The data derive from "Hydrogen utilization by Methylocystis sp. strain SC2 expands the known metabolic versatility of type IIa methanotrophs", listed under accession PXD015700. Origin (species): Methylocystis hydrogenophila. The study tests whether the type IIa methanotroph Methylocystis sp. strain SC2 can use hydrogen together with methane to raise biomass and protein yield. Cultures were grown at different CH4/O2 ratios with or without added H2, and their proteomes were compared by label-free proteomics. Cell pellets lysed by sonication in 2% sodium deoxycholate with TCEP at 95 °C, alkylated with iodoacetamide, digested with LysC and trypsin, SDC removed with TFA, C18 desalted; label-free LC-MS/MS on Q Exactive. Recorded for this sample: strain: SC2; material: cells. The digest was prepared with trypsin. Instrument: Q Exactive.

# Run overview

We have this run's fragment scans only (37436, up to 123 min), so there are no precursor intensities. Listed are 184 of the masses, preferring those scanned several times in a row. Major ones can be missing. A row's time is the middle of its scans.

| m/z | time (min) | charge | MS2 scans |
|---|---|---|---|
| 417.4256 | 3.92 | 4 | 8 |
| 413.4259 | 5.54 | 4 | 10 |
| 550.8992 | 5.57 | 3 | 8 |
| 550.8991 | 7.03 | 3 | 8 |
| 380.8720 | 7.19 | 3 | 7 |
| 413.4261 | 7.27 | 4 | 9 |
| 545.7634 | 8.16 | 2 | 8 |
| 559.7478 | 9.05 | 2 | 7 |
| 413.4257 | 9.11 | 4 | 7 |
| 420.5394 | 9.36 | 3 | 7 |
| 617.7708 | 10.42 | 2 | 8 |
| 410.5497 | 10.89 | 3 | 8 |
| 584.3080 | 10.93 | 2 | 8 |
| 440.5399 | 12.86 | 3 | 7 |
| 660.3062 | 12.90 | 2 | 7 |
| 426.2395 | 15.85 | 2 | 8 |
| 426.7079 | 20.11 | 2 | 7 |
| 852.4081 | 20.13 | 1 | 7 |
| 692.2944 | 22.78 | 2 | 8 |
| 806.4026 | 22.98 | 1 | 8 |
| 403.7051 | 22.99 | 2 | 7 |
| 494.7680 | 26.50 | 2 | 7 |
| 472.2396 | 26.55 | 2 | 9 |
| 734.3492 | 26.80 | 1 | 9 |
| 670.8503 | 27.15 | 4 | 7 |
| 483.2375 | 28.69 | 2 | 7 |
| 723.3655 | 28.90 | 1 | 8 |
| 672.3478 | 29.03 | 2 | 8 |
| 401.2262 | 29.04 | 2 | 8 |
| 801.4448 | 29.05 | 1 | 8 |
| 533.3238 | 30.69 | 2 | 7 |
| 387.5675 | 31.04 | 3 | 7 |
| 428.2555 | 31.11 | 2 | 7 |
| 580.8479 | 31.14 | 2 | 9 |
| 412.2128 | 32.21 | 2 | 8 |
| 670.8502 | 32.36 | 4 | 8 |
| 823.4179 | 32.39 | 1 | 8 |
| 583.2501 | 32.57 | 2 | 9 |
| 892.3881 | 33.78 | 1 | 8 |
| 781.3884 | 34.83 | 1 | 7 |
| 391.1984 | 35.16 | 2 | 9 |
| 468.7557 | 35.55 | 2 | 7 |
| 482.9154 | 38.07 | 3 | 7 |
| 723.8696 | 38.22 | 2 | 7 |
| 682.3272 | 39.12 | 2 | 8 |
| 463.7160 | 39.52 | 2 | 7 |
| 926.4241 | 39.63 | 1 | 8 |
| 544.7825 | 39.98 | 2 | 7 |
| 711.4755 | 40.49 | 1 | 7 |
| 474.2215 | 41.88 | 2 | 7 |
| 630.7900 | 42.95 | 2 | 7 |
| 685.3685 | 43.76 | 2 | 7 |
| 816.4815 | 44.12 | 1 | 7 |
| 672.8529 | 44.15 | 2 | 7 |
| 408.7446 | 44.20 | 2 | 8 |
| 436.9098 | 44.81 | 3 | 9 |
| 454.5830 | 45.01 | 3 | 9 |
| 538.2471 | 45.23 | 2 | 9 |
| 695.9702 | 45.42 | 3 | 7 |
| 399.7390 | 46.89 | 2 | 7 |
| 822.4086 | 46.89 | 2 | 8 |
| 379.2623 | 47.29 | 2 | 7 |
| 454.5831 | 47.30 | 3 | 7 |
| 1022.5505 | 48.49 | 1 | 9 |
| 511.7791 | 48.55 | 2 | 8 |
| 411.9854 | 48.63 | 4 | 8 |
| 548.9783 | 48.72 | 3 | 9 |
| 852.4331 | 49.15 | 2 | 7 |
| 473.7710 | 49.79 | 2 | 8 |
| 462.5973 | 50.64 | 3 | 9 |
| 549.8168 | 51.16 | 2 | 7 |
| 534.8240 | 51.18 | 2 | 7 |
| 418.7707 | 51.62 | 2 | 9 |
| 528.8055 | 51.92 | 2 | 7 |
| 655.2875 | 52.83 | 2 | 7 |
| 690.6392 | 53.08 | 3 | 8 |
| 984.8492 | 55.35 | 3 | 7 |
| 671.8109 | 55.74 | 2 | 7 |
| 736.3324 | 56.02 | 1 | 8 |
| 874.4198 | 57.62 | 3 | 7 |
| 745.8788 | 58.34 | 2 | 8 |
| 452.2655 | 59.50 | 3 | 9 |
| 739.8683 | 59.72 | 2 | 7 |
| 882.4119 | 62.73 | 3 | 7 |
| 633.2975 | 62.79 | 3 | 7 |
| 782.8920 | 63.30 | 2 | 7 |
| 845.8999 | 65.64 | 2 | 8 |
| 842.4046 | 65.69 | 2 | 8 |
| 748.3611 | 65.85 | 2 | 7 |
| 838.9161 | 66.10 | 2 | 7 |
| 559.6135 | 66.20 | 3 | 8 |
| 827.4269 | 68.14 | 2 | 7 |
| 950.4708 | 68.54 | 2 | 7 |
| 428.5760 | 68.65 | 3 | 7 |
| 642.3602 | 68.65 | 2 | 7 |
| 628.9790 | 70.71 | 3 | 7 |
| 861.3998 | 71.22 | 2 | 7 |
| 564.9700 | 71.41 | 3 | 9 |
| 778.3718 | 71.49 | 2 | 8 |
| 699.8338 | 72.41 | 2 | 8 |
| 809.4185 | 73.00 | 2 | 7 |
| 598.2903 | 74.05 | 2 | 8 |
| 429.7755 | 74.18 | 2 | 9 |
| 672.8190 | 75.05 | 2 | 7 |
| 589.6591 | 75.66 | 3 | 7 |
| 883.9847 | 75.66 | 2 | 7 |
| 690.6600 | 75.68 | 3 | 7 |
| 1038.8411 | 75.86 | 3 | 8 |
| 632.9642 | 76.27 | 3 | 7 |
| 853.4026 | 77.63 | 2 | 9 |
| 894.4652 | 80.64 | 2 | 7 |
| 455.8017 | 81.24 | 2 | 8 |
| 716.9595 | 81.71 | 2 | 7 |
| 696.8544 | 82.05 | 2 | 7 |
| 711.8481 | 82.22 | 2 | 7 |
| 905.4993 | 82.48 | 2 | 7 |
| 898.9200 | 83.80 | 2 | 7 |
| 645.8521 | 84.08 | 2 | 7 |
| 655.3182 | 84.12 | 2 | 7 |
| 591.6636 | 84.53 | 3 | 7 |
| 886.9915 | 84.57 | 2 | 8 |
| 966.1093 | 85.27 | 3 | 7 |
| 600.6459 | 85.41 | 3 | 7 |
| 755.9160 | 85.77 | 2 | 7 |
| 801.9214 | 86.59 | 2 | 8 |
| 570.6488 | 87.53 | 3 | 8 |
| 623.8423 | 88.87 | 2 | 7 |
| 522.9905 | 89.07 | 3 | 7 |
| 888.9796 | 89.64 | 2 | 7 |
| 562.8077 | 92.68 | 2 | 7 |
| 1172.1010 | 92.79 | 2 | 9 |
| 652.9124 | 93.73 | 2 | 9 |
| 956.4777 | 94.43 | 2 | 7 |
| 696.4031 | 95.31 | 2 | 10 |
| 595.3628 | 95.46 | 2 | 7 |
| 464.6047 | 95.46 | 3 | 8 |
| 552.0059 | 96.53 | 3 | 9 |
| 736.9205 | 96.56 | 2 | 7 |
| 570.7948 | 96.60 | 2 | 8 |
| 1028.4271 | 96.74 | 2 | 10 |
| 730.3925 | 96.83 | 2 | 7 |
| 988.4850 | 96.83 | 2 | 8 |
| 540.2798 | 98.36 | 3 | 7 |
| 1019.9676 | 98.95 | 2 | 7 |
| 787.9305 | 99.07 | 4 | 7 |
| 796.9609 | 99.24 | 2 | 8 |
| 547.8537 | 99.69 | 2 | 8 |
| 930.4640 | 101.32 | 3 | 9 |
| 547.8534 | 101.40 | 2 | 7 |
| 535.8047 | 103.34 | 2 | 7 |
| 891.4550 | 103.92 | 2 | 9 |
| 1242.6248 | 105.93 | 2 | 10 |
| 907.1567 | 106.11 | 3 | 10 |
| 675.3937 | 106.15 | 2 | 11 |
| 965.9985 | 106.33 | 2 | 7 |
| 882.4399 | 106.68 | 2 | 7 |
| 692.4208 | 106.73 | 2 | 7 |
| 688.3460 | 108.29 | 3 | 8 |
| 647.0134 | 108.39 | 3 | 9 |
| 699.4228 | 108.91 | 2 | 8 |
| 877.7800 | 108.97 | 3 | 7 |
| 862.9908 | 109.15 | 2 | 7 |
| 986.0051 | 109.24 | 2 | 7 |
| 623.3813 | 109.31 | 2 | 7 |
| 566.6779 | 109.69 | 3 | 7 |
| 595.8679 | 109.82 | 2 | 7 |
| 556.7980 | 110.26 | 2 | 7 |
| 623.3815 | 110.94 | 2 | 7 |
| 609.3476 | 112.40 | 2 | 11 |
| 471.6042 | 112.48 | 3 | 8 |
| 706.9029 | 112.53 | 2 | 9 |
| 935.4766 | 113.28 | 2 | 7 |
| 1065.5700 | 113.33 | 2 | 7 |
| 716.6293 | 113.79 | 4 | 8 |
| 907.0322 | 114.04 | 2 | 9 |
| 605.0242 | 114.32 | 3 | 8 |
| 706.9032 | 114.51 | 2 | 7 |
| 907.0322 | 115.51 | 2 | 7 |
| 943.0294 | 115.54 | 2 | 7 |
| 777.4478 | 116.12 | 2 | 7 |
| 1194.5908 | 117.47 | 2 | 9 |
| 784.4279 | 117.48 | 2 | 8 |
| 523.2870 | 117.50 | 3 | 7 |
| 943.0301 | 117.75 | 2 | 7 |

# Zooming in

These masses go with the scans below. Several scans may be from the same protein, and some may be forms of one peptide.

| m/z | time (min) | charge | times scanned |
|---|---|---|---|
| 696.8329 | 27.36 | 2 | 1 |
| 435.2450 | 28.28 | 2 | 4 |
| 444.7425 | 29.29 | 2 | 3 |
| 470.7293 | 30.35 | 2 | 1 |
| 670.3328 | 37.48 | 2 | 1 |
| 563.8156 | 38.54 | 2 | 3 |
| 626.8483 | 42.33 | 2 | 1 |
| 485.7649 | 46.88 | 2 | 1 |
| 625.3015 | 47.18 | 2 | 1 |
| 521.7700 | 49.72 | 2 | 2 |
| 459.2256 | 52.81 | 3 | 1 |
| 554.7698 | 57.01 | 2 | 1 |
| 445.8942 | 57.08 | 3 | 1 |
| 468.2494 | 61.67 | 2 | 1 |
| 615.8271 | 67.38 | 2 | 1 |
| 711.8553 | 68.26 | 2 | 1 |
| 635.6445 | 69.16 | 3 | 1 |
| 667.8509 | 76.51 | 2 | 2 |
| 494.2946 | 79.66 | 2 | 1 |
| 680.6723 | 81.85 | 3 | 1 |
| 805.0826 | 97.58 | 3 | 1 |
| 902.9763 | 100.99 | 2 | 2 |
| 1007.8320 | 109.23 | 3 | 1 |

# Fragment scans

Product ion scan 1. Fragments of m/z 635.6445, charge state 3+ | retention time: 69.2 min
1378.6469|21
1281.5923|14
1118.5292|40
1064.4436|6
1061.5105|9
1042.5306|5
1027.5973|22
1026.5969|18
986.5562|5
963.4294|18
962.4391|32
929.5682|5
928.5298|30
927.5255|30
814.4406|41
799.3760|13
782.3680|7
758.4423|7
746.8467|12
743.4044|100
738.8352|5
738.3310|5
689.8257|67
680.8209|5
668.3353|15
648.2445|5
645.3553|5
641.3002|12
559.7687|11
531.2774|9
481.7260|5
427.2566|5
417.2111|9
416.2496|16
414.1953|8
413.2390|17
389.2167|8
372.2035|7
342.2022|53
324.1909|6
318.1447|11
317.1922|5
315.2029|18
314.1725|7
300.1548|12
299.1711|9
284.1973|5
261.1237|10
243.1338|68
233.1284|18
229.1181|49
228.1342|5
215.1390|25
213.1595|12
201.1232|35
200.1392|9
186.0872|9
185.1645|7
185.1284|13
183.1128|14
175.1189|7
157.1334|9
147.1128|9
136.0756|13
What it could be: {"IDIANPYGVYMHDTPAK": "high"}
From: L,D-transpeptidase family protein (F7D13_14115, A0ABX6EJY9, Methylocystis rosea)
Ions assigned: 136.0756 Y immonium; 147.1128 y1; 157.1334 int. IA-28; 185.1284 int. IA; 186.0872 int. AN; 200.1392 y2-18; 201.1232 a2; 229.1181 b2; 233.1284 int. PY-28; 261.1237 int. PY; 299.1711 int. IAN; 300.1548 int. DIA; 315.2029 y3; 318.1447 int. PYG; 324.1909 b3-18; 342.2022 b3; 413.2390 b4; 414.1953 int. DIAN; 416.2496 y4; 417.2111 int. PYGV; 481.7260 y8^2+; 531.2774 y5; 559.7687 y10^2+; 641.3002 y11^2+; 668.3353 y6; 680.8209 y12-18^2+; 689.8257 y12^2+; 738.3310 y13-17^2+; 738.8352 y13-17^2+ M+1; 746.8467 y13^2+; 782.3680 y14^2+; 799.3760 y7; 962.4391 y8; 1061.5105 y9; 1118.5292 y10; 1281.5923 y11; 1378.6469 y12

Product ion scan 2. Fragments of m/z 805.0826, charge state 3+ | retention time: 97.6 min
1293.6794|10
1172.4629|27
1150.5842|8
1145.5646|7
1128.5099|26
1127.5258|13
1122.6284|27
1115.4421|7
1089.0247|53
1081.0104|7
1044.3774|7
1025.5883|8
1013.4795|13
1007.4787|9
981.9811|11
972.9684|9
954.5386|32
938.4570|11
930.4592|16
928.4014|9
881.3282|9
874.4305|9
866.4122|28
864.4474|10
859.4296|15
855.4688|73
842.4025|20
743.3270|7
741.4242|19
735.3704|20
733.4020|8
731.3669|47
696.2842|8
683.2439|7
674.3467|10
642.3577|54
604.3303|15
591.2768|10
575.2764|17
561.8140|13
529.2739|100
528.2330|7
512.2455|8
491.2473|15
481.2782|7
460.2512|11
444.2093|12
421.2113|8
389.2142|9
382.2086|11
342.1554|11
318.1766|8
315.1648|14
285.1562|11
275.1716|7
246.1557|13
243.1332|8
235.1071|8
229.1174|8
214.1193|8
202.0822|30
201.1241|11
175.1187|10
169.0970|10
What it could be: {"SNLEFSTIDIGNPAVNVIPGEAR": "high"}
From: Succinyl-diaminopimelate desuccinylase (dapE, A0A3G8M0W3, Methylocystis rosea)
Ions assigned: 169.0970 int. PA; 175.1187 y1; 201.1241 int. ID-28; 202.0822 b2; 214.1193 int. VN; 229.1174 int. ID; 235.1071 int. FS; 243.1332 int. LE; 246.1557 y2; 285.1562 int. IGN; 315.1648 b3; 382.2086 int. IGNP; 444.2093 b4; 481.2782 int. PAVNV; 512.2455 y5-17; 529.2739 y5; 561.8140 y11^2+; 591.2768 b5; 642.3577 y6; 741.4242 y7; 855.4688 y8; 874.4305 b8-18; 954.5386 y9; 1007.4787 b9; 1122.6284 y11; 1293.6794 y13
Probably co-isolated: GFHWNTANVEVLLHEQSVDIAQGVDAAGNK, 4+, precursor 805.65. Ions: 318.1766 y3; 342.1554 b3; 389.2142 y4; 460.2512 y5; 528.2330 b4; 575.2764 y6; 674.3467 y7; 731.3669 y8; 743.3270 b6; 859.4296 y9; 928.4014 b8; 930.4592 y10

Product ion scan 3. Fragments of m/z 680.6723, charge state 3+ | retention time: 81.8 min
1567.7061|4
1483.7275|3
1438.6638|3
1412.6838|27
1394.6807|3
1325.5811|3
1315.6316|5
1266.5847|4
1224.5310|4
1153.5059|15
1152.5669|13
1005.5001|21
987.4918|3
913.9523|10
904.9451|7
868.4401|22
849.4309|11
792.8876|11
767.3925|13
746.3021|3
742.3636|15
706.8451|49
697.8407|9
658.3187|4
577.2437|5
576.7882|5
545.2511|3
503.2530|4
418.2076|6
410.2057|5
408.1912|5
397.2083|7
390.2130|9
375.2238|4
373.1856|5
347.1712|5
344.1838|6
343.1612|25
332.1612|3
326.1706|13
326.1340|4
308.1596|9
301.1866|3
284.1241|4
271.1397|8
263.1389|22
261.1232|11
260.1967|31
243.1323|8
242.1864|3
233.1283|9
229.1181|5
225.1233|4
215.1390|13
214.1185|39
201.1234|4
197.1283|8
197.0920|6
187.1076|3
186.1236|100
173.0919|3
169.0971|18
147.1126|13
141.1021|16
What it could be: {"NVELTAPYFHTGSTFDLK": "high"}
From: Cytochrome c biogenesis protein CcsA (ccpA, A0A9W6GRS8, Methylocystis echinoides)
Ions assigned: 141.1021 int. AP-28; 147.1126 y1; 169.0971 int. AP; 173.0919 int. TA; 186.1236 a2; 197.0920 b2-17; 197.1283 int. LT-18; 201.1234 int. VE-28; 214.1185 b2; 215.1390 int. LT; 225.1233 int. EL-18; 229.1181 int. VE; 233.1283 int. PY-28; 242.1864 y2-18; 243.1323 int. EL; 260.1967 y2; 261.1232 int. PY; 326.1340 b3-17; 326.1706 int. ELT-18; 332.1612 int. APY; 343.1612 b3; 344.1838 int. ELT; 375.2238 y3; 408.1912 int. PYF; 503.2530 y9^2+; 545.2511 int. PYFH; 576.7882 y10^2+; 658.3187 y11^2+; 697.8407 y12-18^2+; 706.8451 y12^2+; 742.3636 y13^2+; 767.3925 y7; 792.8876 y14^2+; 849.4309 y15^2+; 868.4401 y8; 904.9451 y16-18^2+; 913.9523 y16^2+; 987.4918 y9-18; 1005.5001 y9; 1152.5669 y10; 1315.6316 y11; 1394.6807 y12-18; 1412.6838 y12; 1483.7275 y13

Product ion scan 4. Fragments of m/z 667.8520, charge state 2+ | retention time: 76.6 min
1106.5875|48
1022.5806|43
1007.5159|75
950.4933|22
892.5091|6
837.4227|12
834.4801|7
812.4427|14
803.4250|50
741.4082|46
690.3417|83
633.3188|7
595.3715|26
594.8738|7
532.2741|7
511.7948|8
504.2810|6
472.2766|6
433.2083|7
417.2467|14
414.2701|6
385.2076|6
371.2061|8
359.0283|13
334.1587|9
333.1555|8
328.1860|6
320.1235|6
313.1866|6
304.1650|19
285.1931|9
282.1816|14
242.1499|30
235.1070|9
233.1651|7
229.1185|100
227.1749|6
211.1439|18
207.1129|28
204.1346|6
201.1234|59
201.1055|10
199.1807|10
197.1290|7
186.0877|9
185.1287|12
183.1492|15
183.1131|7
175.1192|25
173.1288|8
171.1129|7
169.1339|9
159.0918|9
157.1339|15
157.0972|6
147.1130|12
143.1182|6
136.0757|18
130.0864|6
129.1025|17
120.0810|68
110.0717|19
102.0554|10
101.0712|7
What it could be: {"VEVGFLGTDIER": "high"}
From: HupE/UreJ family protein (EHO51_11265, A0A3G8M7V6, Methylocystis rosea)
Ions assigned: 102.0554 E immonium; 120.0810 F immonium; 129.1025 int. VG-28; 143.1182 int. LG-28; 157.0972 int. VG; 171.1129 int. LG; 175.1192 y1; 201.1234 a2; 229.1185 b2; 304.1650 y2; 328.1860 b3; 385.2076 b4; 417.2467 y3; 433.2083 int. EVGF; 504.2810 a5; 532.2741 b5; 633.3188 y5; 690.3417 y6; 803.4250 b8; 950.4933 y8; 1007.5159 y9; 1106.5875 y10

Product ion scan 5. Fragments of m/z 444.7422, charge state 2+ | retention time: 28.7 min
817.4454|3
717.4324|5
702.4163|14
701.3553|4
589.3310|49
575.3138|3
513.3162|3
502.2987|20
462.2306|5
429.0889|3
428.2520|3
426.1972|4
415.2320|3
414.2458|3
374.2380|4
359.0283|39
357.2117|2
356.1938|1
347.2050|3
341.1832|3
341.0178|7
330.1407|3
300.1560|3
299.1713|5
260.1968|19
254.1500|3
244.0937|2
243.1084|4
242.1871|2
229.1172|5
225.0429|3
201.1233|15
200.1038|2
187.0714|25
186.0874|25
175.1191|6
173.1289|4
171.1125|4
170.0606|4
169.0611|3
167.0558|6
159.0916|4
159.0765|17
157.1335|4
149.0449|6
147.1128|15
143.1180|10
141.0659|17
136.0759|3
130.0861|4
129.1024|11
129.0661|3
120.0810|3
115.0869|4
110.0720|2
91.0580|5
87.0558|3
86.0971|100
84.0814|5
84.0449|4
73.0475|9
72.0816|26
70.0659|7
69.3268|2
What it could be: {"ADLSGANLK": "high"}
From: Pentapeptide repeat-containing protein (EHO51_06240, A0A3G8M314, Methylocystis rosea)
Ions assigned: 84.0814 K-17 immonium; 86.0971 L/I immonium; 87.0558 N immonium; 129.0661 int. GA; 129.1024 y1-18; 130.0861 y1-17; 147.1128 y1; 159.0765 a2; 169.0611 b2-18; 173.1289 int. LS-28; 186.0874 int. AN; 187.0714 b2; 201.1233 int. LS; 229.1172 int. DL; 242.1871 y2-18; 243.1084 int. GAN; 260.1968 y2; 299.1713 int. ANL; 300.1560 b3; 330.1407 int. SGAN; 356.1938 int. GANL; 357.2117 y3-17; 374.2380 y3; 426.1972 b5-18; 428.2520 y4-17; 502.2987 y5; 589.3310 y6; 702.4163 y7; 817.4454 y8

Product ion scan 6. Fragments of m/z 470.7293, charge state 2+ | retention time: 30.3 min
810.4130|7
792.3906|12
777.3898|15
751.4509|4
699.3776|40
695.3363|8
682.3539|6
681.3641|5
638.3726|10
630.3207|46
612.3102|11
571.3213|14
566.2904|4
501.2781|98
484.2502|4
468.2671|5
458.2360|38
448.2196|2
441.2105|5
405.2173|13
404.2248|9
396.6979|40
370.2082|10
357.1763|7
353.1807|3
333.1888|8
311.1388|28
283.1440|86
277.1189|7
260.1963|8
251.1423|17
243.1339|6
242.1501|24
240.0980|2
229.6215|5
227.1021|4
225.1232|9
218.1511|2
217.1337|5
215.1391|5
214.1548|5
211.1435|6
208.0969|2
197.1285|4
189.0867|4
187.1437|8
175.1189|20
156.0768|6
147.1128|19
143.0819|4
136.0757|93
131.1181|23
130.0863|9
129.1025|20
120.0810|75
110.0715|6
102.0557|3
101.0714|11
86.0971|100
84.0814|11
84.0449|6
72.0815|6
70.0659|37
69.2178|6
What it could be: {"YFEPASAR": "high"}
From: Succinyl-diaminopimelate desuccinylase (dapE, A0A3G8M0W3, Methylocystis rosea)
Ions assigned: 70.0659 P immonium; 84.0449 E-18 immonium; 102.0557 E immonium; 120.0810 F immonium; 136.0757 Y immonium; 175.1189 y1; 227.1021 int. EP; 251.1423 y5^2+; 277.1189 int. FE; 283.1440 a2; 311.1388 b2; 333.1888 y3; 404.2248 y4; 484.2502 y5-17; 501.2781 y5; 612.3102 y6-18; 630.3207 y6; 777.3898 y7
Probably co-isolated: LQQLPGER, 2+, precursor 470.76. Ions: 242.1501 b2; 370.2082 b3; 458.2360 y4; 571.3213 y5; 699.3776 y6

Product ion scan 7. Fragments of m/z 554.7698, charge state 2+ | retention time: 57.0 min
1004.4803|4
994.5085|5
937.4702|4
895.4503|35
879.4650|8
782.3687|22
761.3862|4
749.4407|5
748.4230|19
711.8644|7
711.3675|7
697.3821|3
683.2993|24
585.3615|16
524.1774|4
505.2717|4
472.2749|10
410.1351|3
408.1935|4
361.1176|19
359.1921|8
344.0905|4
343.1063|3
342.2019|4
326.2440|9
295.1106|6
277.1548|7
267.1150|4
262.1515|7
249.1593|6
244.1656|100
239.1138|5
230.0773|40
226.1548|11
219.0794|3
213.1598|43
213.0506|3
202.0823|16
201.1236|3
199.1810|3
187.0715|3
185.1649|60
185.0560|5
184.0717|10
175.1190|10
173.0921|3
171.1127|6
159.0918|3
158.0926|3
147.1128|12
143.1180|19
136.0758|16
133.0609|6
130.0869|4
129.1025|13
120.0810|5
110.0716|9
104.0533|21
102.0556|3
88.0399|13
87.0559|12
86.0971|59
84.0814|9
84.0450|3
What it could be: {"NDMYIIDPK": "high"}
From: Ferredoxin (EHO51_16635, A0A3G8M8B3, Methylocystis rosea)
Ions assigned: 84.0814 K-17 immonium; 86.0971 L/I immonium; 87.0559 a1; 88.0399 D immonium; 104.0533 M immonium; 129.1025 y1-18; 130.0869 y1-17; 136.0758 Y immonium; 147.1128 y1; 202.0823 a2; 213.0506 b2-17; 226.1548 y2-18; 230.0773 b2; 244.1656 y2; 249.1593 int. YI-28; 267.1150 int. MY-28; 277.1548 int. YI; 295.1106 int. MY; 342.2019 int. IID; 343.1063 b3-18; 344.0905 b3-17; 359.1921 y3; 361.1176 b3; 408.1935 int. MYI; 410.1351 int. DMY; 472.2749 y4; 524.1774 b4; 585.3615 y5; 748.4230 y6; 879.4650 y7
Probably co-isolated: LVLVEYESR, 2+, precursor 554.31. Ions: 175.1190 y1; 213.1598 b2; 262.1515 y2; 326.2440 b3; 683.2993 y5; 782.3687 y6; 895.4503 y7

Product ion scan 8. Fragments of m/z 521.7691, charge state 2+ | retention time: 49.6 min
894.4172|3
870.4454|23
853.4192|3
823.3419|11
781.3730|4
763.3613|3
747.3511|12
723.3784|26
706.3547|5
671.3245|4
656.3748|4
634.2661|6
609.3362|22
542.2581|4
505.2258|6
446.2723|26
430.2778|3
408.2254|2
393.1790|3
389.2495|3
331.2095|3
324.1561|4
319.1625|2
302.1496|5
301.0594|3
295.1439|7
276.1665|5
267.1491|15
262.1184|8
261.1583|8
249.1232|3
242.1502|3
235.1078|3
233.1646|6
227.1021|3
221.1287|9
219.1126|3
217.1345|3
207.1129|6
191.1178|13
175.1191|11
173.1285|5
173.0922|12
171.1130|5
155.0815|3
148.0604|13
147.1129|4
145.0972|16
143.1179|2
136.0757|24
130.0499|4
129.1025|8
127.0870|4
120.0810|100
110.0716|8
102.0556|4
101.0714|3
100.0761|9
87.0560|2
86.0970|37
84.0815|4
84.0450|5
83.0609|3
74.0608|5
What it could be: {"ATFNYGLTR": "high"}
From: Isocitrate dehydrogenase [NADP] (F7D13_02530, A0ABX6EDQ9, Methylocystis rosea)
Ions assigned: 74.0608 T immonium; 86.0970 L/I immonium; 87.0560 N immonium; 120.0810 F immonium; 136.0757 Y immonium; 143.1179 int. GL-28; 145.0972 a2; 155.0815 b2-18; 171.1130 int. GL; 173.0922 b2; 175.1191 y1; 221.1287 int. TF-28; 249.1232 int. TF; 262.1184 int. FN; 276.1665 y2; 302.1496 b3-18; 389.2495 y3; 446.2723 y4; 609.3362 y5; 706.3547 y6-17; 723.3784 y6; 853.4192 y7-17; 870.4454 y7

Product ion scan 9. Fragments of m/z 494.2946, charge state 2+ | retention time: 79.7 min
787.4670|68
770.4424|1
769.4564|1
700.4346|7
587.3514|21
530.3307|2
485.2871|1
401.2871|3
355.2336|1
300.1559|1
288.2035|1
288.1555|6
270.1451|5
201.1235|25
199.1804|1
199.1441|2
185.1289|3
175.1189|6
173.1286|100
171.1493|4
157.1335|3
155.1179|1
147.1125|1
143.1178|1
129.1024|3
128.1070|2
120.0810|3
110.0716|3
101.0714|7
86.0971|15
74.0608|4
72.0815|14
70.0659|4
What it could be: {"TVSLGELLR": "high"}
From: Peptide methionine sulfoxide reductase MsrA (msrA, A0ABX6EJ08, Methylocystis rosea)
Ions assigned: 72.0815 V immonium; 74.0608 a1; 86.0971 L/I immonium; 173.1286 a2; 175.1189 y1; 201.1235 b2; 270.1451 b3-18; 288.1555 b3; 288.2035 y2; 300.1559 int. LGE; 401.2871 y3; 485.2871 precursor-18^2+; 530.3307 y4; 587.3514 y5; 700.4346 y6; 769.4564 y7-18; 770.4424 y7-17; 787.4670 y7

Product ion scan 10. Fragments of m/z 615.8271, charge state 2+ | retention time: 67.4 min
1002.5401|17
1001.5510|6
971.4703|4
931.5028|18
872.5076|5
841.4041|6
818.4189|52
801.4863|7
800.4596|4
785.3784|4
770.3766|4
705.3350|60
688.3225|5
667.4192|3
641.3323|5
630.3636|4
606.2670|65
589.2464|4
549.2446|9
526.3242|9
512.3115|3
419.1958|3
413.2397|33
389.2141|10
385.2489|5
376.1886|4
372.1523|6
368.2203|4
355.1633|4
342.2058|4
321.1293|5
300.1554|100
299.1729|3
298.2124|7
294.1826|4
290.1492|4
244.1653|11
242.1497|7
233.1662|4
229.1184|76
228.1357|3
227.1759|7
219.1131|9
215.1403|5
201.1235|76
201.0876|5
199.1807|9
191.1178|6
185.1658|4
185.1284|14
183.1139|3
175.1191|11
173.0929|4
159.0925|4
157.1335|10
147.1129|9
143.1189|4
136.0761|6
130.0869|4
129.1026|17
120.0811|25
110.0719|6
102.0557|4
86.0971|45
What it could be: {"DLALLVGC(+57.02)NQK": "high"}
From: Isocitrate dehydrogenase [NADP] (F7D13_02530, A0ABX6EDQ9, Methylocystis rosea)
Ions assigned: 86.0971 L/I immonium; 129.1026 y1-18; 130.0869 y1-17; 147.1129 y1; 157.1335 int. LA-28; 185.1284 int. LA; 199.1807 int. LL-28; 201.1235 a2; 227.1759 int. LL; 229.1184 b2; 298.2124 int. LAL; 300.1554 b3; 389.2141 y3; 413.2397 b4; 526.3242 b5; 549.2446 y4; 606.2670 y5; 705.3350 y6; 818.4189 y7; 931.5028 y8; 1002.5401 y9

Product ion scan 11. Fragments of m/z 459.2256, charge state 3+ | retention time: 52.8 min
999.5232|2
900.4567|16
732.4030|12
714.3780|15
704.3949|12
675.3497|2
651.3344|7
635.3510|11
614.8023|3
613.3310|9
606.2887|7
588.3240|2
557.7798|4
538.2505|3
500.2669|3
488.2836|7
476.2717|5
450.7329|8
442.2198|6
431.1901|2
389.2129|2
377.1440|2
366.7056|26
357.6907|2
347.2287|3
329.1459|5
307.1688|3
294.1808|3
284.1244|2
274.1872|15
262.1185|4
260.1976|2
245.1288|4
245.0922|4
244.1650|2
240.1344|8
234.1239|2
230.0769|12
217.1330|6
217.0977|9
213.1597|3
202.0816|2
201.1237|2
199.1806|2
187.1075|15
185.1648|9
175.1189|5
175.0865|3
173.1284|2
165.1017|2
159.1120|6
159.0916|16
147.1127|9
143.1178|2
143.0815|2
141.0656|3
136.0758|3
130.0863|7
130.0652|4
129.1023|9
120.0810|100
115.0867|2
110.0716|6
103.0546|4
What it could be: {"FNDVWTHESLK": "high"}
From: a variant or close relative of Succinyl-diaminopimelate desuccinylase (dapE, A0A3G8M0W3, Methylocystis rosea)
Ions assigned: 110.0716 H immonium; 120.0810 F immonium; 129.1023 y1-18; 130.0863 y1-17; 147.1127 y1; 159.0916 W immonium; 173.1284 int. SL-28; 201.1237 int. SL; 202.0816 int. ND-28; 230.0769 int. ND; 234.1239 a2; 245.0922 b2-17; 260.1976 y2; 262.1185 b2; 307.1688 y5^2+; 329.1459 int. NDV; 347.2287 y3; 357.6907 y6^2+; 377.1440 b3; 442.2198 y7-17^2+; 450.7329 y7^2+; 476.2717 y4; 500.2669 y8^2+; 557.7798 y9^2+; 613.3310 y5; 614.8023 y10^2+; 714.3780 y6; 900.4567 y7; 999.5232 y8

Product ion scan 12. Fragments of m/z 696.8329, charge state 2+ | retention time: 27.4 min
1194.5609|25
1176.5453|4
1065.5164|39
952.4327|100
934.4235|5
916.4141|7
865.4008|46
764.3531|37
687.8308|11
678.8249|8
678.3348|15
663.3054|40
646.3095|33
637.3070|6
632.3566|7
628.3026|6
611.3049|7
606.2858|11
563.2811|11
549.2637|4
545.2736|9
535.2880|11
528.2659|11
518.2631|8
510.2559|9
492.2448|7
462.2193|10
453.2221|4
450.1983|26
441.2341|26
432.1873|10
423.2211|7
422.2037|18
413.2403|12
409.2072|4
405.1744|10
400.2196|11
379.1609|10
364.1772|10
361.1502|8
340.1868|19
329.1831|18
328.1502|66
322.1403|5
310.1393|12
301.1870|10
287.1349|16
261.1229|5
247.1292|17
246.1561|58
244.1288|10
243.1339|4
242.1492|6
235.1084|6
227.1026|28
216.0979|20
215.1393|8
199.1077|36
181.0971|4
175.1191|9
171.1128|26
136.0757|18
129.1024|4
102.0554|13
What it could be: {"TPELSTTGGTSDAR": "high"}
From: Succinyl-diaminopimelate desuccinylase (dapE, A0A3G8M0W3, Methylocystis rosea)
Ions assigned: 102.0554 E immonium; 171.1128 a2; 175.1191 y1; 181.0971 b2-18; 199.1077 b2; 215.1393 int. EL-28; 216.0979 int. TGG; 227.1026 int. PE; 243.1339 int. EL; 246.1561 y2; 310.1393 b3-18; 328.1502 b3; 340.1868 int. PEL; 413.2403 a4; 423.2211 b4-18; 441.2341 b4; 510.2559 b5-18; 528.2659 b5; 549.2637 y5; 606.2858 y6; 611.3049 b6-18; 637.3070 y13-18^2+; 646.3095 y13^2+; 663.3054 y7; 687.8308 precursor-18^2+; 764.3531 y8; 865.4008 y9; 934.4235 y10-18; 952.4327 y10; 1065.5164 y11; 1176.5453 y12-18; 1194.5609 y12

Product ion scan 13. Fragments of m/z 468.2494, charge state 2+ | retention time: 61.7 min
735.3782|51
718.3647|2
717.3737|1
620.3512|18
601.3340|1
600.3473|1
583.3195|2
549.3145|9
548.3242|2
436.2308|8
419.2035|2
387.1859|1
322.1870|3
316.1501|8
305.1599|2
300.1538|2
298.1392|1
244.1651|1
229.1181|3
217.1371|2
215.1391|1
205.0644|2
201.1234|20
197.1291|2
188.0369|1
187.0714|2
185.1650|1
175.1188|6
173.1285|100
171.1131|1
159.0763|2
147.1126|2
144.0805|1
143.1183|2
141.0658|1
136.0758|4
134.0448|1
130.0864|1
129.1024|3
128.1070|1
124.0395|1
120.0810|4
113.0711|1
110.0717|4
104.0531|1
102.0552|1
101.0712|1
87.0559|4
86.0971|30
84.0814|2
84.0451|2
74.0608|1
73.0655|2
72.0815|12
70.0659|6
What it could be: {"SLDALNFR": "high"}
From: L,D-transpeptidase family protein (F7D13_14115, A0ABX6EJY9, Methylocystis rosea)
Ions assigned: 86.0971 L/I immonium; 87.0559 N immonium; 120.0810 F immonium; 159.0763 int. DA-28; 173.1285 a2; 175.1188 y1; 187.0714 int. DA; 201.1234 b2; 229.1181 int. LD; 298.1392 b3-18; 300.1538 int. LDA; 305.1599 y2-17; 316.1501 b3; 322.1870 y2; 387.1859 b4; 419.2035 y3-17; 436.2308 y3; 549.3145 y4; 620.3512 y5; 717.3737 y6-18; 735.3782 y6

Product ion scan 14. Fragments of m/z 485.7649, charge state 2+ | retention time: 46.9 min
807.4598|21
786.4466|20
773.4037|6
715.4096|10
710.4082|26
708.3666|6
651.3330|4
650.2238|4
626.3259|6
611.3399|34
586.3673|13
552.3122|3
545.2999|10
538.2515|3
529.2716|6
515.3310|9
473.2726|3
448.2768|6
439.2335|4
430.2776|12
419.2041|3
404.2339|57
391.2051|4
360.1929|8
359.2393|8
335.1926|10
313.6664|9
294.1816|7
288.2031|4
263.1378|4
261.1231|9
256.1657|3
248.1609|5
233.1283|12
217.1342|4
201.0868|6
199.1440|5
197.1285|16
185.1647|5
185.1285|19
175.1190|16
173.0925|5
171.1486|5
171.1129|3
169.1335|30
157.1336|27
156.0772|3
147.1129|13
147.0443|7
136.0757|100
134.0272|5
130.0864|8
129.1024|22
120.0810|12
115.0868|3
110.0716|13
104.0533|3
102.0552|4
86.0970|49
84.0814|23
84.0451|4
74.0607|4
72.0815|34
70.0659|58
What it could be: {"YPVYLSTK": "high"}
From: Isocitrate dehydrogenase [NADP] (F7D13_02530, A0ABX6EDQ9, Methylocystis rosea)
Ions assigned: 70.0659 P immonium; 72.0815 V immonium; 74.0607 T immonium; 84.0814 K-17 immonium; 86.0970 L/I immonium; 129.1024 y1-18; 130.0864 y1-17; 136.0757 Y immonium; 147.1129 y1; 169.1335 int. PV-28; 197.1285 int. PV; 233.1283 a2; 248.1609 y2; 261.1231 b2; 263.1378 int. VY; 335.1926 y3; 360.1929 b3; 404.2339 y7^2+; 448.2768 y4; 473.2726 int. PVYL; 611.3399 y5; 710.4082 y6; 807.4598 y7
Probably co-isolated: ALAEAGLAVR, 2+, precursor 485.79. Ions: 175.1190 y1; 185.1285 b2; 256.1657 b3; 515.3310 y5; 586.3673 y6; 715.4096 y7; 786.4466 y8

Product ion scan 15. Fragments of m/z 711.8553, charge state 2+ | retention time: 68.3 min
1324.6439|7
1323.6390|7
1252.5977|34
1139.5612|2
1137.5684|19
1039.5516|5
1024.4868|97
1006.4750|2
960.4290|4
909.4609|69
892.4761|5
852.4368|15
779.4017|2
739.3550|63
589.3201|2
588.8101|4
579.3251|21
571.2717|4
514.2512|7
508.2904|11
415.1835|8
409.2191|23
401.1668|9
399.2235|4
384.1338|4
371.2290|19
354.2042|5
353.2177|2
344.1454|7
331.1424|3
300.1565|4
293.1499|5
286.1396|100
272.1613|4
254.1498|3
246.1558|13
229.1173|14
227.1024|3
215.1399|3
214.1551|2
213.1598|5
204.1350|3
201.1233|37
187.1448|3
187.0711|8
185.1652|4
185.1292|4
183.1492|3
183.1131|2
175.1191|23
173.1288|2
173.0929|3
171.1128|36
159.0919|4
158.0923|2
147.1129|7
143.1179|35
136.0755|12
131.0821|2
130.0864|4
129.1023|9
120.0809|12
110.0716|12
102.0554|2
What it could be: {"VADIDGLC(+57.02)AVYAR": "high"}
From: Succinyl-diaminopimelate desuccinylase (dapE, A0A3G8M0W3, Methylocystis rosea)
Ions assigned: 136.0755 Y immonium; 143.1179 a2; 158.0923 y1-17; 171.1128 b2; 175.1191 y1; 187.0711 int. AD; 201.1233 int. DI-28; 229.1173 int. DI; 246.1558 y2; 286.1396 b3; 300.1565 int. ADI; 331.1424 int. GLC(+57.02); 344.1454 int. DID; 371.2290 a4; 399.2235 b4; 401.1668 int. DIDG; 409.2191 y3; 415.1835 int. ADID; 508.2904 y4; 514.2512 b5; 571.2717 b6; 579.3251 y5; 739.3550 y6; 852.4368 y7; 909.4609 y8; 1006.4750 y9-18; 1024.4868 y9; 1137.5684 y10; 1252.5977 y11; 1323.6390 y12; 1324.6439 y12 M+1

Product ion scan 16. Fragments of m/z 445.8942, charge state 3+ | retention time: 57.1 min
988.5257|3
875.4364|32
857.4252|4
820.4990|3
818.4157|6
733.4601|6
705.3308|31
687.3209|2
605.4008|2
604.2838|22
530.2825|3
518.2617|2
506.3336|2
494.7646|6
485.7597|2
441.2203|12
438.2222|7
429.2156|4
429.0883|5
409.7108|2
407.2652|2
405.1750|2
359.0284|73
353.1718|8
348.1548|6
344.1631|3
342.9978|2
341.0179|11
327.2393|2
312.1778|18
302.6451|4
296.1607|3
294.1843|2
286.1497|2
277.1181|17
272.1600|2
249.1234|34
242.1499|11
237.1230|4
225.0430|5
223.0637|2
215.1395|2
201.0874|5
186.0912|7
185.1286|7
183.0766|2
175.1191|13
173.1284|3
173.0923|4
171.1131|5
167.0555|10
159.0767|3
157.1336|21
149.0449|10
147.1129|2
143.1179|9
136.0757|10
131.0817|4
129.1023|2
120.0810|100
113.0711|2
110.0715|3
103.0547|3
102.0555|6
What it could be: {"FQ(+0.98)ALGLTYEHR": "high"}
From: Isocitrate dehydrogenase [NADP] (F7D13_02530, A0ABX6EDQ9, Methylocystis rosea)
Ions assigned: 102.0555 E immonium; 110.0715 H immonium; 120.0810 F immonium; 136.0757 Y immonium; 143.1179 int. LG-28; 157.1336 int. AL-28; 171.1131 int. LG; 173.0923 int. Q(+0.98)A-28; 175.1191 y1; 185.1286 int. AL; 201.0874 int. Q(+0.98)A; 215.1395 int. LT; 242.1499 int. ALG; 249.1234 a2; 272.1600 int. GLT; 277.1181 b2; 302.6451 y4^2+; 312.1778 y2; 344.1631 y5-18^2+; 348.1548 b3; 353.1718 y5^2+; 409.7108 y6^2+; 429.2156 y7-18^2+; 438.2222 y7^2+; 441.2203 y3; 485.7597 y8-18^2+; 494.7646 y8^2+; 518.2617 b5; 530.2825 y9^2+; 604.2838 y4; 687.3209 y5-18; 705.3308 y5; 818.4157 y6; 857.4252 y7-18; 875.4364 y7; 988.5257 y8

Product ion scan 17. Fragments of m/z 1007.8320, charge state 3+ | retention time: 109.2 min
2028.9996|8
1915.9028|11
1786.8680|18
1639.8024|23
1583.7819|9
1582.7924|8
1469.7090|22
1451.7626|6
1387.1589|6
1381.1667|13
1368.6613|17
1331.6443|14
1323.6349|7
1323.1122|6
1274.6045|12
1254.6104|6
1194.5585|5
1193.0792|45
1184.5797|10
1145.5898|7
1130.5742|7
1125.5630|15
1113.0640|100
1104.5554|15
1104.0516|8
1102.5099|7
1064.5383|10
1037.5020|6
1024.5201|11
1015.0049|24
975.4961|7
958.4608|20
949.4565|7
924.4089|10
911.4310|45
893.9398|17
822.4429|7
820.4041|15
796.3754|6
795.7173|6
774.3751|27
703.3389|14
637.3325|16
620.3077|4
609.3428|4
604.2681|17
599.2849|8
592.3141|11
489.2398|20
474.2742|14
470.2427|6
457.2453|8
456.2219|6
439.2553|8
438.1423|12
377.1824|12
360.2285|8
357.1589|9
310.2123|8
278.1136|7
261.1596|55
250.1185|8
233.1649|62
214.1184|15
What it could be: {"FIVNYC(+57.02)PVLEFGLTNETIHAVDENAR": "high"}
From: Succinyl-diaminopimelate desuccinylase (dapE, A0A3G8M0W3, Methylocystis rosea)
Ions assigned: 214.1184 int. VN; 233.1649 a2; 250.1185 int. NY-28; 261.1596 b2; 278.1136 int. NY; 310.2123 int. PVL; 357.1589 int. C(+57.02)PV; 360.2285 b3; 377.1824 int. VNY; 438.1423 int. NYC(+57.02); 439.2553 int. PVLE; 456.2219 y8^2+; 457.2453 b4-17; 470.2427 int. C(+57.02)PVL; 474.2742 b4; 489.2398 y4; 604.2681 y5; 609.3428 a5; 620.3077 b5-17; 637.3325 b5; 703.3389 y6; 774.3751 y7; 820.4041 y15^2+; 893.9398 y16^2+; 911.4310 y8; 949.4565 y17-18^2+; 958.4608 y17^2+; 1015.0049 y18^2+; 1024.5201 y9; 1064.5383 y19^2+; 1104.0516 y20-18^2+; 1104.5554 y20-17^2+; 1113.0640 y20^2+; 1125.5630 y10; 1184.5797 y21-17^2+; 1193.0792 y21^2+; 1254.6104 y11; 1274.6045 y22^2+; 1331.6443 b23^2+; 1368.6613 y12; 1381.1667 y24^2+; 1469.7090 y13; 1582.7924 y14; 1639.8024 y15; 1786.8680 y16; 1915.9028 y17; 2028.9996 y18

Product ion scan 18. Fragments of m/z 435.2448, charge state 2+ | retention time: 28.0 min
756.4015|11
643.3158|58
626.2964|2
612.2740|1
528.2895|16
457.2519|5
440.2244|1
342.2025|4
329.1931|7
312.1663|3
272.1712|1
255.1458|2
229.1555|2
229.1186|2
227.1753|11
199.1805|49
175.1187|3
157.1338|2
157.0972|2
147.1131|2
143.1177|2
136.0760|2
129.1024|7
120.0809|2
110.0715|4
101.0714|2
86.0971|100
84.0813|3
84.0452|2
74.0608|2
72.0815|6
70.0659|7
What it could be: {"LLDAQGPR": "high"}
From: HupE/UreJ family protein (EHO51_11265, A0A3G8M7V6, Methylocystis rosea)
Ions assigned: 70.0659 P immonium; 84.0452 Q-17 immonium; 86.0971 L/I immonium; 101.0714 Q immonium; 175.1187 y1; 199.1805 a2; 227.1753 b2; 229.1186 int. LD; 255.1458 y2-17; 272.1712 y2; 312.1663 y3-17; 329.1931 y3; 342.2025 b3; 440.2244 y4-17; 457.2519 y4; 528.2895 y5; 643.3158 y6; 756.4015 y7

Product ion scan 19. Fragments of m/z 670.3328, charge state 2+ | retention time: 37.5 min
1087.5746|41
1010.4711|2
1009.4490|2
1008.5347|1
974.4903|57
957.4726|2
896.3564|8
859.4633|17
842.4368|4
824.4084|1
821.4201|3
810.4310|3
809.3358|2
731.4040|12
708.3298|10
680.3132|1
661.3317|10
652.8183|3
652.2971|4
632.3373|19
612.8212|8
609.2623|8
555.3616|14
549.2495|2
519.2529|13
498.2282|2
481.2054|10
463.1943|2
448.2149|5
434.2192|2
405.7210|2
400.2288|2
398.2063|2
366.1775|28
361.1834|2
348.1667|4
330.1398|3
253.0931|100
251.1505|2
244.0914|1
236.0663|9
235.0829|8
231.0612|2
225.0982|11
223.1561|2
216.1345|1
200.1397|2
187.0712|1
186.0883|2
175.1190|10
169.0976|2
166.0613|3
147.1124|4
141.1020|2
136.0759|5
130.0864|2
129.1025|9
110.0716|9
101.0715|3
What it could be: {"DHIDQVIASGER": "high"}
From: L,D-transpeptidase family protein (F7D13_14115, A0ABX6EJY9, Methylocystis rosea)
Ions assigned: 101.0715 Q immonium; 110.0716 H immonium; 175.1190 y1; 187.0712 int. GE; 223.1561 int. HI-28; 225.0982 a2; 235.0829 b2-18; 244.0914 int. DQ; 251.1505 int. HI; 253.0931 b2; 348.1667 b3-18; 361.1834 y3; 366.1775 b3; 448.2149 y4; 463.1943 b4-18; 481.2054 b4; 519.2529 y5; 609.2623 b5; 612.8212 y11^2+; 632.3373 y6; 661.3317 precursor-18^2+; 708.3298 b6; 731.4040 y7; 821.4201 b7; 842.4368 y8-17; 859.4633 y8; 957.4726 y9-17; 974.4903 y9; 1087.5746 y10

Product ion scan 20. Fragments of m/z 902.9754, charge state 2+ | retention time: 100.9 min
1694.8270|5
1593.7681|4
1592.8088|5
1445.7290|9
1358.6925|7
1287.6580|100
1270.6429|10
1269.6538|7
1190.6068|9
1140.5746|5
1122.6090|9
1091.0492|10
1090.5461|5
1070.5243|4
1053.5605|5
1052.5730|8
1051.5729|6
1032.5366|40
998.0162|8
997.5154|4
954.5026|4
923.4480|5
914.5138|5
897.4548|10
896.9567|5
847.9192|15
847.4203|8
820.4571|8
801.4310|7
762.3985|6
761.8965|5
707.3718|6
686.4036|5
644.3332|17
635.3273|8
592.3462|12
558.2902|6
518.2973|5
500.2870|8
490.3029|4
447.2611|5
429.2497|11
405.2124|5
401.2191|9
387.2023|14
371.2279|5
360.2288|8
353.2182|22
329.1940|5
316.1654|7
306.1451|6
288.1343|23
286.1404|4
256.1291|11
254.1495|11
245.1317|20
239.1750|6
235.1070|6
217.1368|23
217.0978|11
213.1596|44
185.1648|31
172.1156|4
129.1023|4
What it could be: {"IVFSAPGTPDIDNLFAK": "high"}
From: Succinyl-diaminopimelate desuccinylase (dapE, A0A3G8M0W3, Methylocystis rosea)
Ions assigned: 129.1023 y1-18; 185.1648 a2; 213.1596 b2; 217.0978 int. FS-18; 235.1070 int. FS; 256.1291 int. SAP; 288.1343 int. FSA-18; 306.1451 int. FSA; 360.2288 b3; 405.2124 int. VFSA; 429.2497 b4-18; 447.2611 b4; 490.3029 a5; 500.2870 b5-18; 518.2973 b5; 558.2902 y10-18^2+; 592.3462 y5; 635.3273 y12-18^2+; 644.3332 y12^2+; 707.3718 y6; 820.4571 y7; 1032.5366 y9; 1190.6068 y11; 1269.6538 y12-18; 1270.6429 y12-17; 1287.6580 y12; 1358.6925 y13; 1445.7290 y14; 1592.8088 y15

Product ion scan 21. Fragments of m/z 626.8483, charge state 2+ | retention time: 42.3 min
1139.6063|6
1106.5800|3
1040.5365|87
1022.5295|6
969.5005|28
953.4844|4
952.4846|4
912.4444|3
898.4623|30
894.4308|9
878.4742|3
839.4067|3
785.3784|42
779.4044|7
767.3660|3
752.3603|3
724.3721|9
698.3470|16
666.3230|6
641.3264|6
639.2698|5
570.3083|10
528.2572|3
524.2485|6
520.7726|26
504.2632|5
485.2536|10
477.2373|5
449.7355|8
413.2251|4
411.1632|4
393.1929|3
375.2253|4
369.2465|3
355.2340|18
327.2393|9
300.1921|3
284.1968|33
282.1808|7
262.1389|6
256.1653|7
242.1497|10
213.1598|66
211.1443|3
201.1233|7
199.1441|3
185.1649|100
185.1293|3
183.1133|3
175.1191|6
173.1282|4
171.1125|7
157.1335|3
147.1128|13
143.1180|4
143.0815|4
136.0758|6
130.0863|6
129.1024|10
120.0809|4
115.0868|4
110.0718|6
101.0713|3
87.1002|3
What it could be: {"IVAALSGHELDK": "high"}
From: Succinyl-diaminopimelate desuccinylase (dapE, A0A3G8M0W3, Methylocystis rosea)
Ions assigned: 110.0718 H immonium; 115.0868 int. AA-28; 129.1024 y1-18; 130.0863 y1-17; 143.0815 int. AA; 143.1180 int. VA-28; 147.1128 y1; 157.1335 int. AL-28; 171.1125 int. VA; 173.1282 int. LS-28; 183.1133 int. LS-18; 185.1293 int. AL; 185.1649 a2; 201.1233 int. LS; 213.1598 b2; 242.1497 int. VAA; 256.1653 int. AAL; 262.1389 y2; 284.1968 b3; 327.2393 a4; 355.2340 b4; 375.2253 y3; 393.1929 y7^2+; 411.1632 int. SGHE; 449.7355 y8^2+; 485.2536 y9^2+; 504.2632 y4; 520.7726 y10^2+; 570.3083 y11^2+; 641.3264 y5; 698.3470 y6; 767.3660 y7-18; 785.3784 y7; 878.4742 b9; 898.4623 y8; 969.5005 y9; 1022.5295 y10-18; 1040.5365 y10; 1106.5800 b11; 1139.6063 y11

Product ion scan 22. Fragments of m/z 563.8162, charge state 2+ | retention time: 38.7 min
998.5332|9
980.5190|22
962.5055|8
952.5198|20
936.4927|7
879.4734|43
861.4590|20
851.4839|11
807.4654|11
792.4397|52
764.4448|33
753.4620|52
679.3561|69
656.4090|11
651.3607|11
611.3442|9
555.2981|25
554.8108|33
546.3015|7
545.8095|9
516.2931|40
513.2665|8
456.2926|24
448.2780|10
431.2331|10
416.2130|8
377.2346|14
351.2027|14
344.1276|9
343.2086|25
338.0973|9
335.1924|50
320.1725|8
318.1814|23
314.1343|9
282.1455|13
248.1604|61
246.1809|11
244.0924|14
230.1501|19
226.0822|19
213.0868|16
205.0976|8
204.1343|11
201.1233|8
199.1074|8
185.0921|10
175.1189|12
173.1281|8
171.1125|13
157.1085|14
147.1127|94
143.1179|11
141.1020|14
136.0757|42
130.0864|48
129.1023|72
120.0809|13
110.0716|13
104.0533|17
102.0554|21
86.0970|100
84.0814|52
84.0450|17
Against scan 14, this peptide measures about 156.10 Da heavier. The peaks in common include scan 14's y1, y2, y3, y4, y5 and y7. Shifted by that mass: that scan's b3 to 516.2931 (b4 here).
What it could be: {"RYPVYLSTK": "high"}
From: Isocitrate dehydrogenase [NADP] (F7D13_02530, A0ABX6EDQ9, Methylocystis rosea)
Ions assigned: 84.0814 K-17 immonium; 86.0970 L/I immonium; 129.1023 y1-18; 130.0864 y1-17; 136.0757 Y immonium; 147.1127 y1; 173.1281 int. LS-28; 201.1233 int. LS; 230.1501 y2-18; 248.1604 y2; 320.1725 b2; 335.1924 y3; 431.2331 b7-18^2+; 448.2780 y4; 516.2931 b4; 554.8108 precursor-18^2+; 555.2981 precursor-17^2+; 611.3442 y5; 651.3607 a5; 679.3561 b5; 764.4448 a6; 792.4397 b6; 807.4654 y7; 861.4590 b7-18; 879.4734 b7; 952.5198 y8-18; 962.5055 b8-18; 980.5190 b8
Probably co-isolated: ENEPTVLPAR, 2+, precursor 563.30. Ions: 175.1189 y1; 244.0924 b2; 343.2086 y3; 456.2926 y4; 656.4090 y6; 753.4620 y7

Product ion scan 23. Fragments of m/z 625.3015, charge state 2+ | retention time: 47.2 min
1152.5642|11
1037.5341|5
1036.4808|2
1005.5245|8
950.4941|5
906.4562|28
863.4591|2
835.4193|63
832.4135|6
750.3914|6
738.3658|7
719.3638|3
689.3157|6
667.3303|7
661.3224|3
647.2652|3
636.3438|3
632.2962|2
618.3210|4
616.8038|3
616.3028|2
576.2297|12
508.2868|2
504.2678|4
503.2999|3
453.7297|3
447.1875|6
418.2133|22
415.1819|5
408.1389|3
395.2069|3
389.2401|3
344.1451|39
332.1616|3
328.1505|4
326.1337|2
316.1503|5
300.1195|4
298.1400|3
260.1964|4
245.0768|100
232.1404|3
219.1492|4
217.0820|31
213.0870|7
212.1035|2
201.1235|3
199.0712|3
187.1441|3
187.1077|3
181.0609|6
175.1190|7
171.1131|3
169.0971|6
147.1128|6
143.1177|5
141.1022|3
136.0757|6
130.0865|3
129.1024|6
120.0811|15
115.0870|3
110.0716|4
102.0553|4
What it could be: {"DEVAPAYDEIK": "high"}
From: Type II toxin-antitoxin system ParD family antitoxin (EHO51_18000, A0A3G8M9S3, Methylocystis rosea)
Ions assigned: 102.0553 E immonium; 129.1024 y1-18; 130.0865 y1-17; 136.0757 Y immonium; 141.1022 int. AP-28; 143.1177 int. VA-28; 147.1128 y1; 169.0971 int. AP; 171.1131 int. VA; 217.0820 a2; 245.0768 b2; 260.1964 y2; 316.1503 a3; 326.1337 b3-18; 332.1616 int. PAY; 344.1451 b3; 389.2401 y3; 408.1389 int. YDE; 415.1819 b4; 418.2133 y7^2+; 447.1875 int. PAYD; 453.7297 y8^2+; 504.2678 y4; 576.2297 int. PAYDE; 667.3303 y5; 689.3157 int. PAYDEI; 738.3658 y6; 835.4193 y7; 906.4562 y8; 1005.5245 y9

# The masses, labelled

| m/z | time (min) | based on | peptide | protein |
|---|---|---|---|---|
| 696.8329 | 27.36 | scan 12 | TPELSTTGGTSDAR | dapE |
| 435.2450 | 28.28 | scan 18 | LLDAQGPR | HupE/UreJ family protein (A0A3G8M7V6) |
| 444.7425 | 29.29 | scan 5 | ADLSGANLK | Pentapeptide repeat-containing protein (A0A3G8M314) |
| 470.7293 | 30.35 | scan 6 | YFEPASAR | dapE |
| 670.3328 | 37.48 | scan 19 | DHIDQVIASGER | L,D-transpeptidase family protein (A0ABX6EJY9) |
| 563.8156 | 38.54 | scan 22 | RYPVYLSTK | Isocitrate dehydrogenase [NADP] (A0ABX6EDQ9) |
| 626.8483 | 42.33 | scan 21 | IVAALSGHELDK | dapE |
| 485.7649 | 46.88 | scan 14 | YPVYLSTK | Isocitrate dehydrogenase [NADP] (A0ABX6EDQ9) |
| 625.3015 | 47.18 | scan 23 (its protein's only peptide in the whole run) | DEVAPAYDEIK | Type II toxin-antitoxin system ParD family antitoxin (A0A3G8M9S3) (rests on one peptide) |
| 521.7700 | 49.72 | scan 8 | ATFNYGLTR | Isocitrate dehydrogenase [NADP] (A0ABX6EDQ9) |
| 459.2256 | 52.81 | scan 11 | FNDVWTHESLK | a variant or close relative of dapE |
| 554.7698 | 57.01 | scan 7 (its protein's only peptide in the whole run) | NDMYIIDPK | Ferredoxin (A0A3G8M8B3) (rests on one peptide) |
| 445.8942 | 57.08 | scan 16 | FQ(+0.98)ALGLTYEHR | Isocitrate dehydrogenase [NADP] (A0ABX6EDQ9) |
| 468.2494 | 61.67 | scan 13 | SLDALNFR | L,D-transpeptidase family protein (A0ABX6EJY9) |
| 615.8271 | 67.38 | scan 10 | DLALLVGC(+57.02)NQK | Isocitrate dehydrogenase [NADP] (A0ABX6EDQ9) |
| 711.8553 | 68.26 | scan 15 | VADIDGLC(+57.02)AVYAR | dapE |
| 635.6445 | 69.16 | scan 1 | IDIANPYGVYMHDTPAK | L,D-transpeptidase family protein (A0ABX6EJY9) |
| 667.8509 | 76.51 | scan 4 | VEVGFLGTDIER | HupE/UreJ family protein (A0A3G8M7V6) |
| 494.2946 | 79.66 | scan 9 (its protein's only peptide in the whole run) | TVSLGELLR | msrA (rests on one peptide) |
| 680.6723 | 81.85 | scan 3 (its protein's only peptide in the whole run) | NVELTAPYFHTGSTFDLK | ccpA (rests on one peptide) |
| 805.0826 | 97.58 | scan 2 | SNLEFSTIDIGNPAVNVIPGEAR | dapE |
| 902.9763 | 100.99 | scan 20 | IVFSAPGTPDIDNLFAK | dapE |
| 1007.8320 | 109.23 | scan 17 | FIVNYC(+57.02)PVLEFGLTNETIHAVDENAR | dapE |

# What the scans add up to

- Scans 1, 13 and 19: 3 peptides of L,D-transpeptidase family protein (F7D13_14115, A0ABX6EJY9, Methylocystis rosea). These scans cover residues 283-290, 307-323 and 360-371 of its 449 residues.
- Scans 2, 6, 11, 12, 15, 17, 20 and 21: 8 peptides of Succinyl-diaminopimelate desuccinylase (dapE, A0A3G8M0W3, Methylocystis rosea) or of its close relatives.
- Scans 4 and 18: 2 peptides of HupE/UreJ family protein (EHO51_11265, A0A3G8M7V6, Methylocystis rosea). These scans cover residues 44-55 and 136-143 of its 380 residues.
- Scans 8, 10, 14, 16 and 22: 5 peptides of Isocitrate dehydrogenase [NADP] (F7D13_02530, A0ABX6EDQ9, Methylocystis rosea). These scans cover residues 193-210, 237-247 and 373-383 of its 403 residues.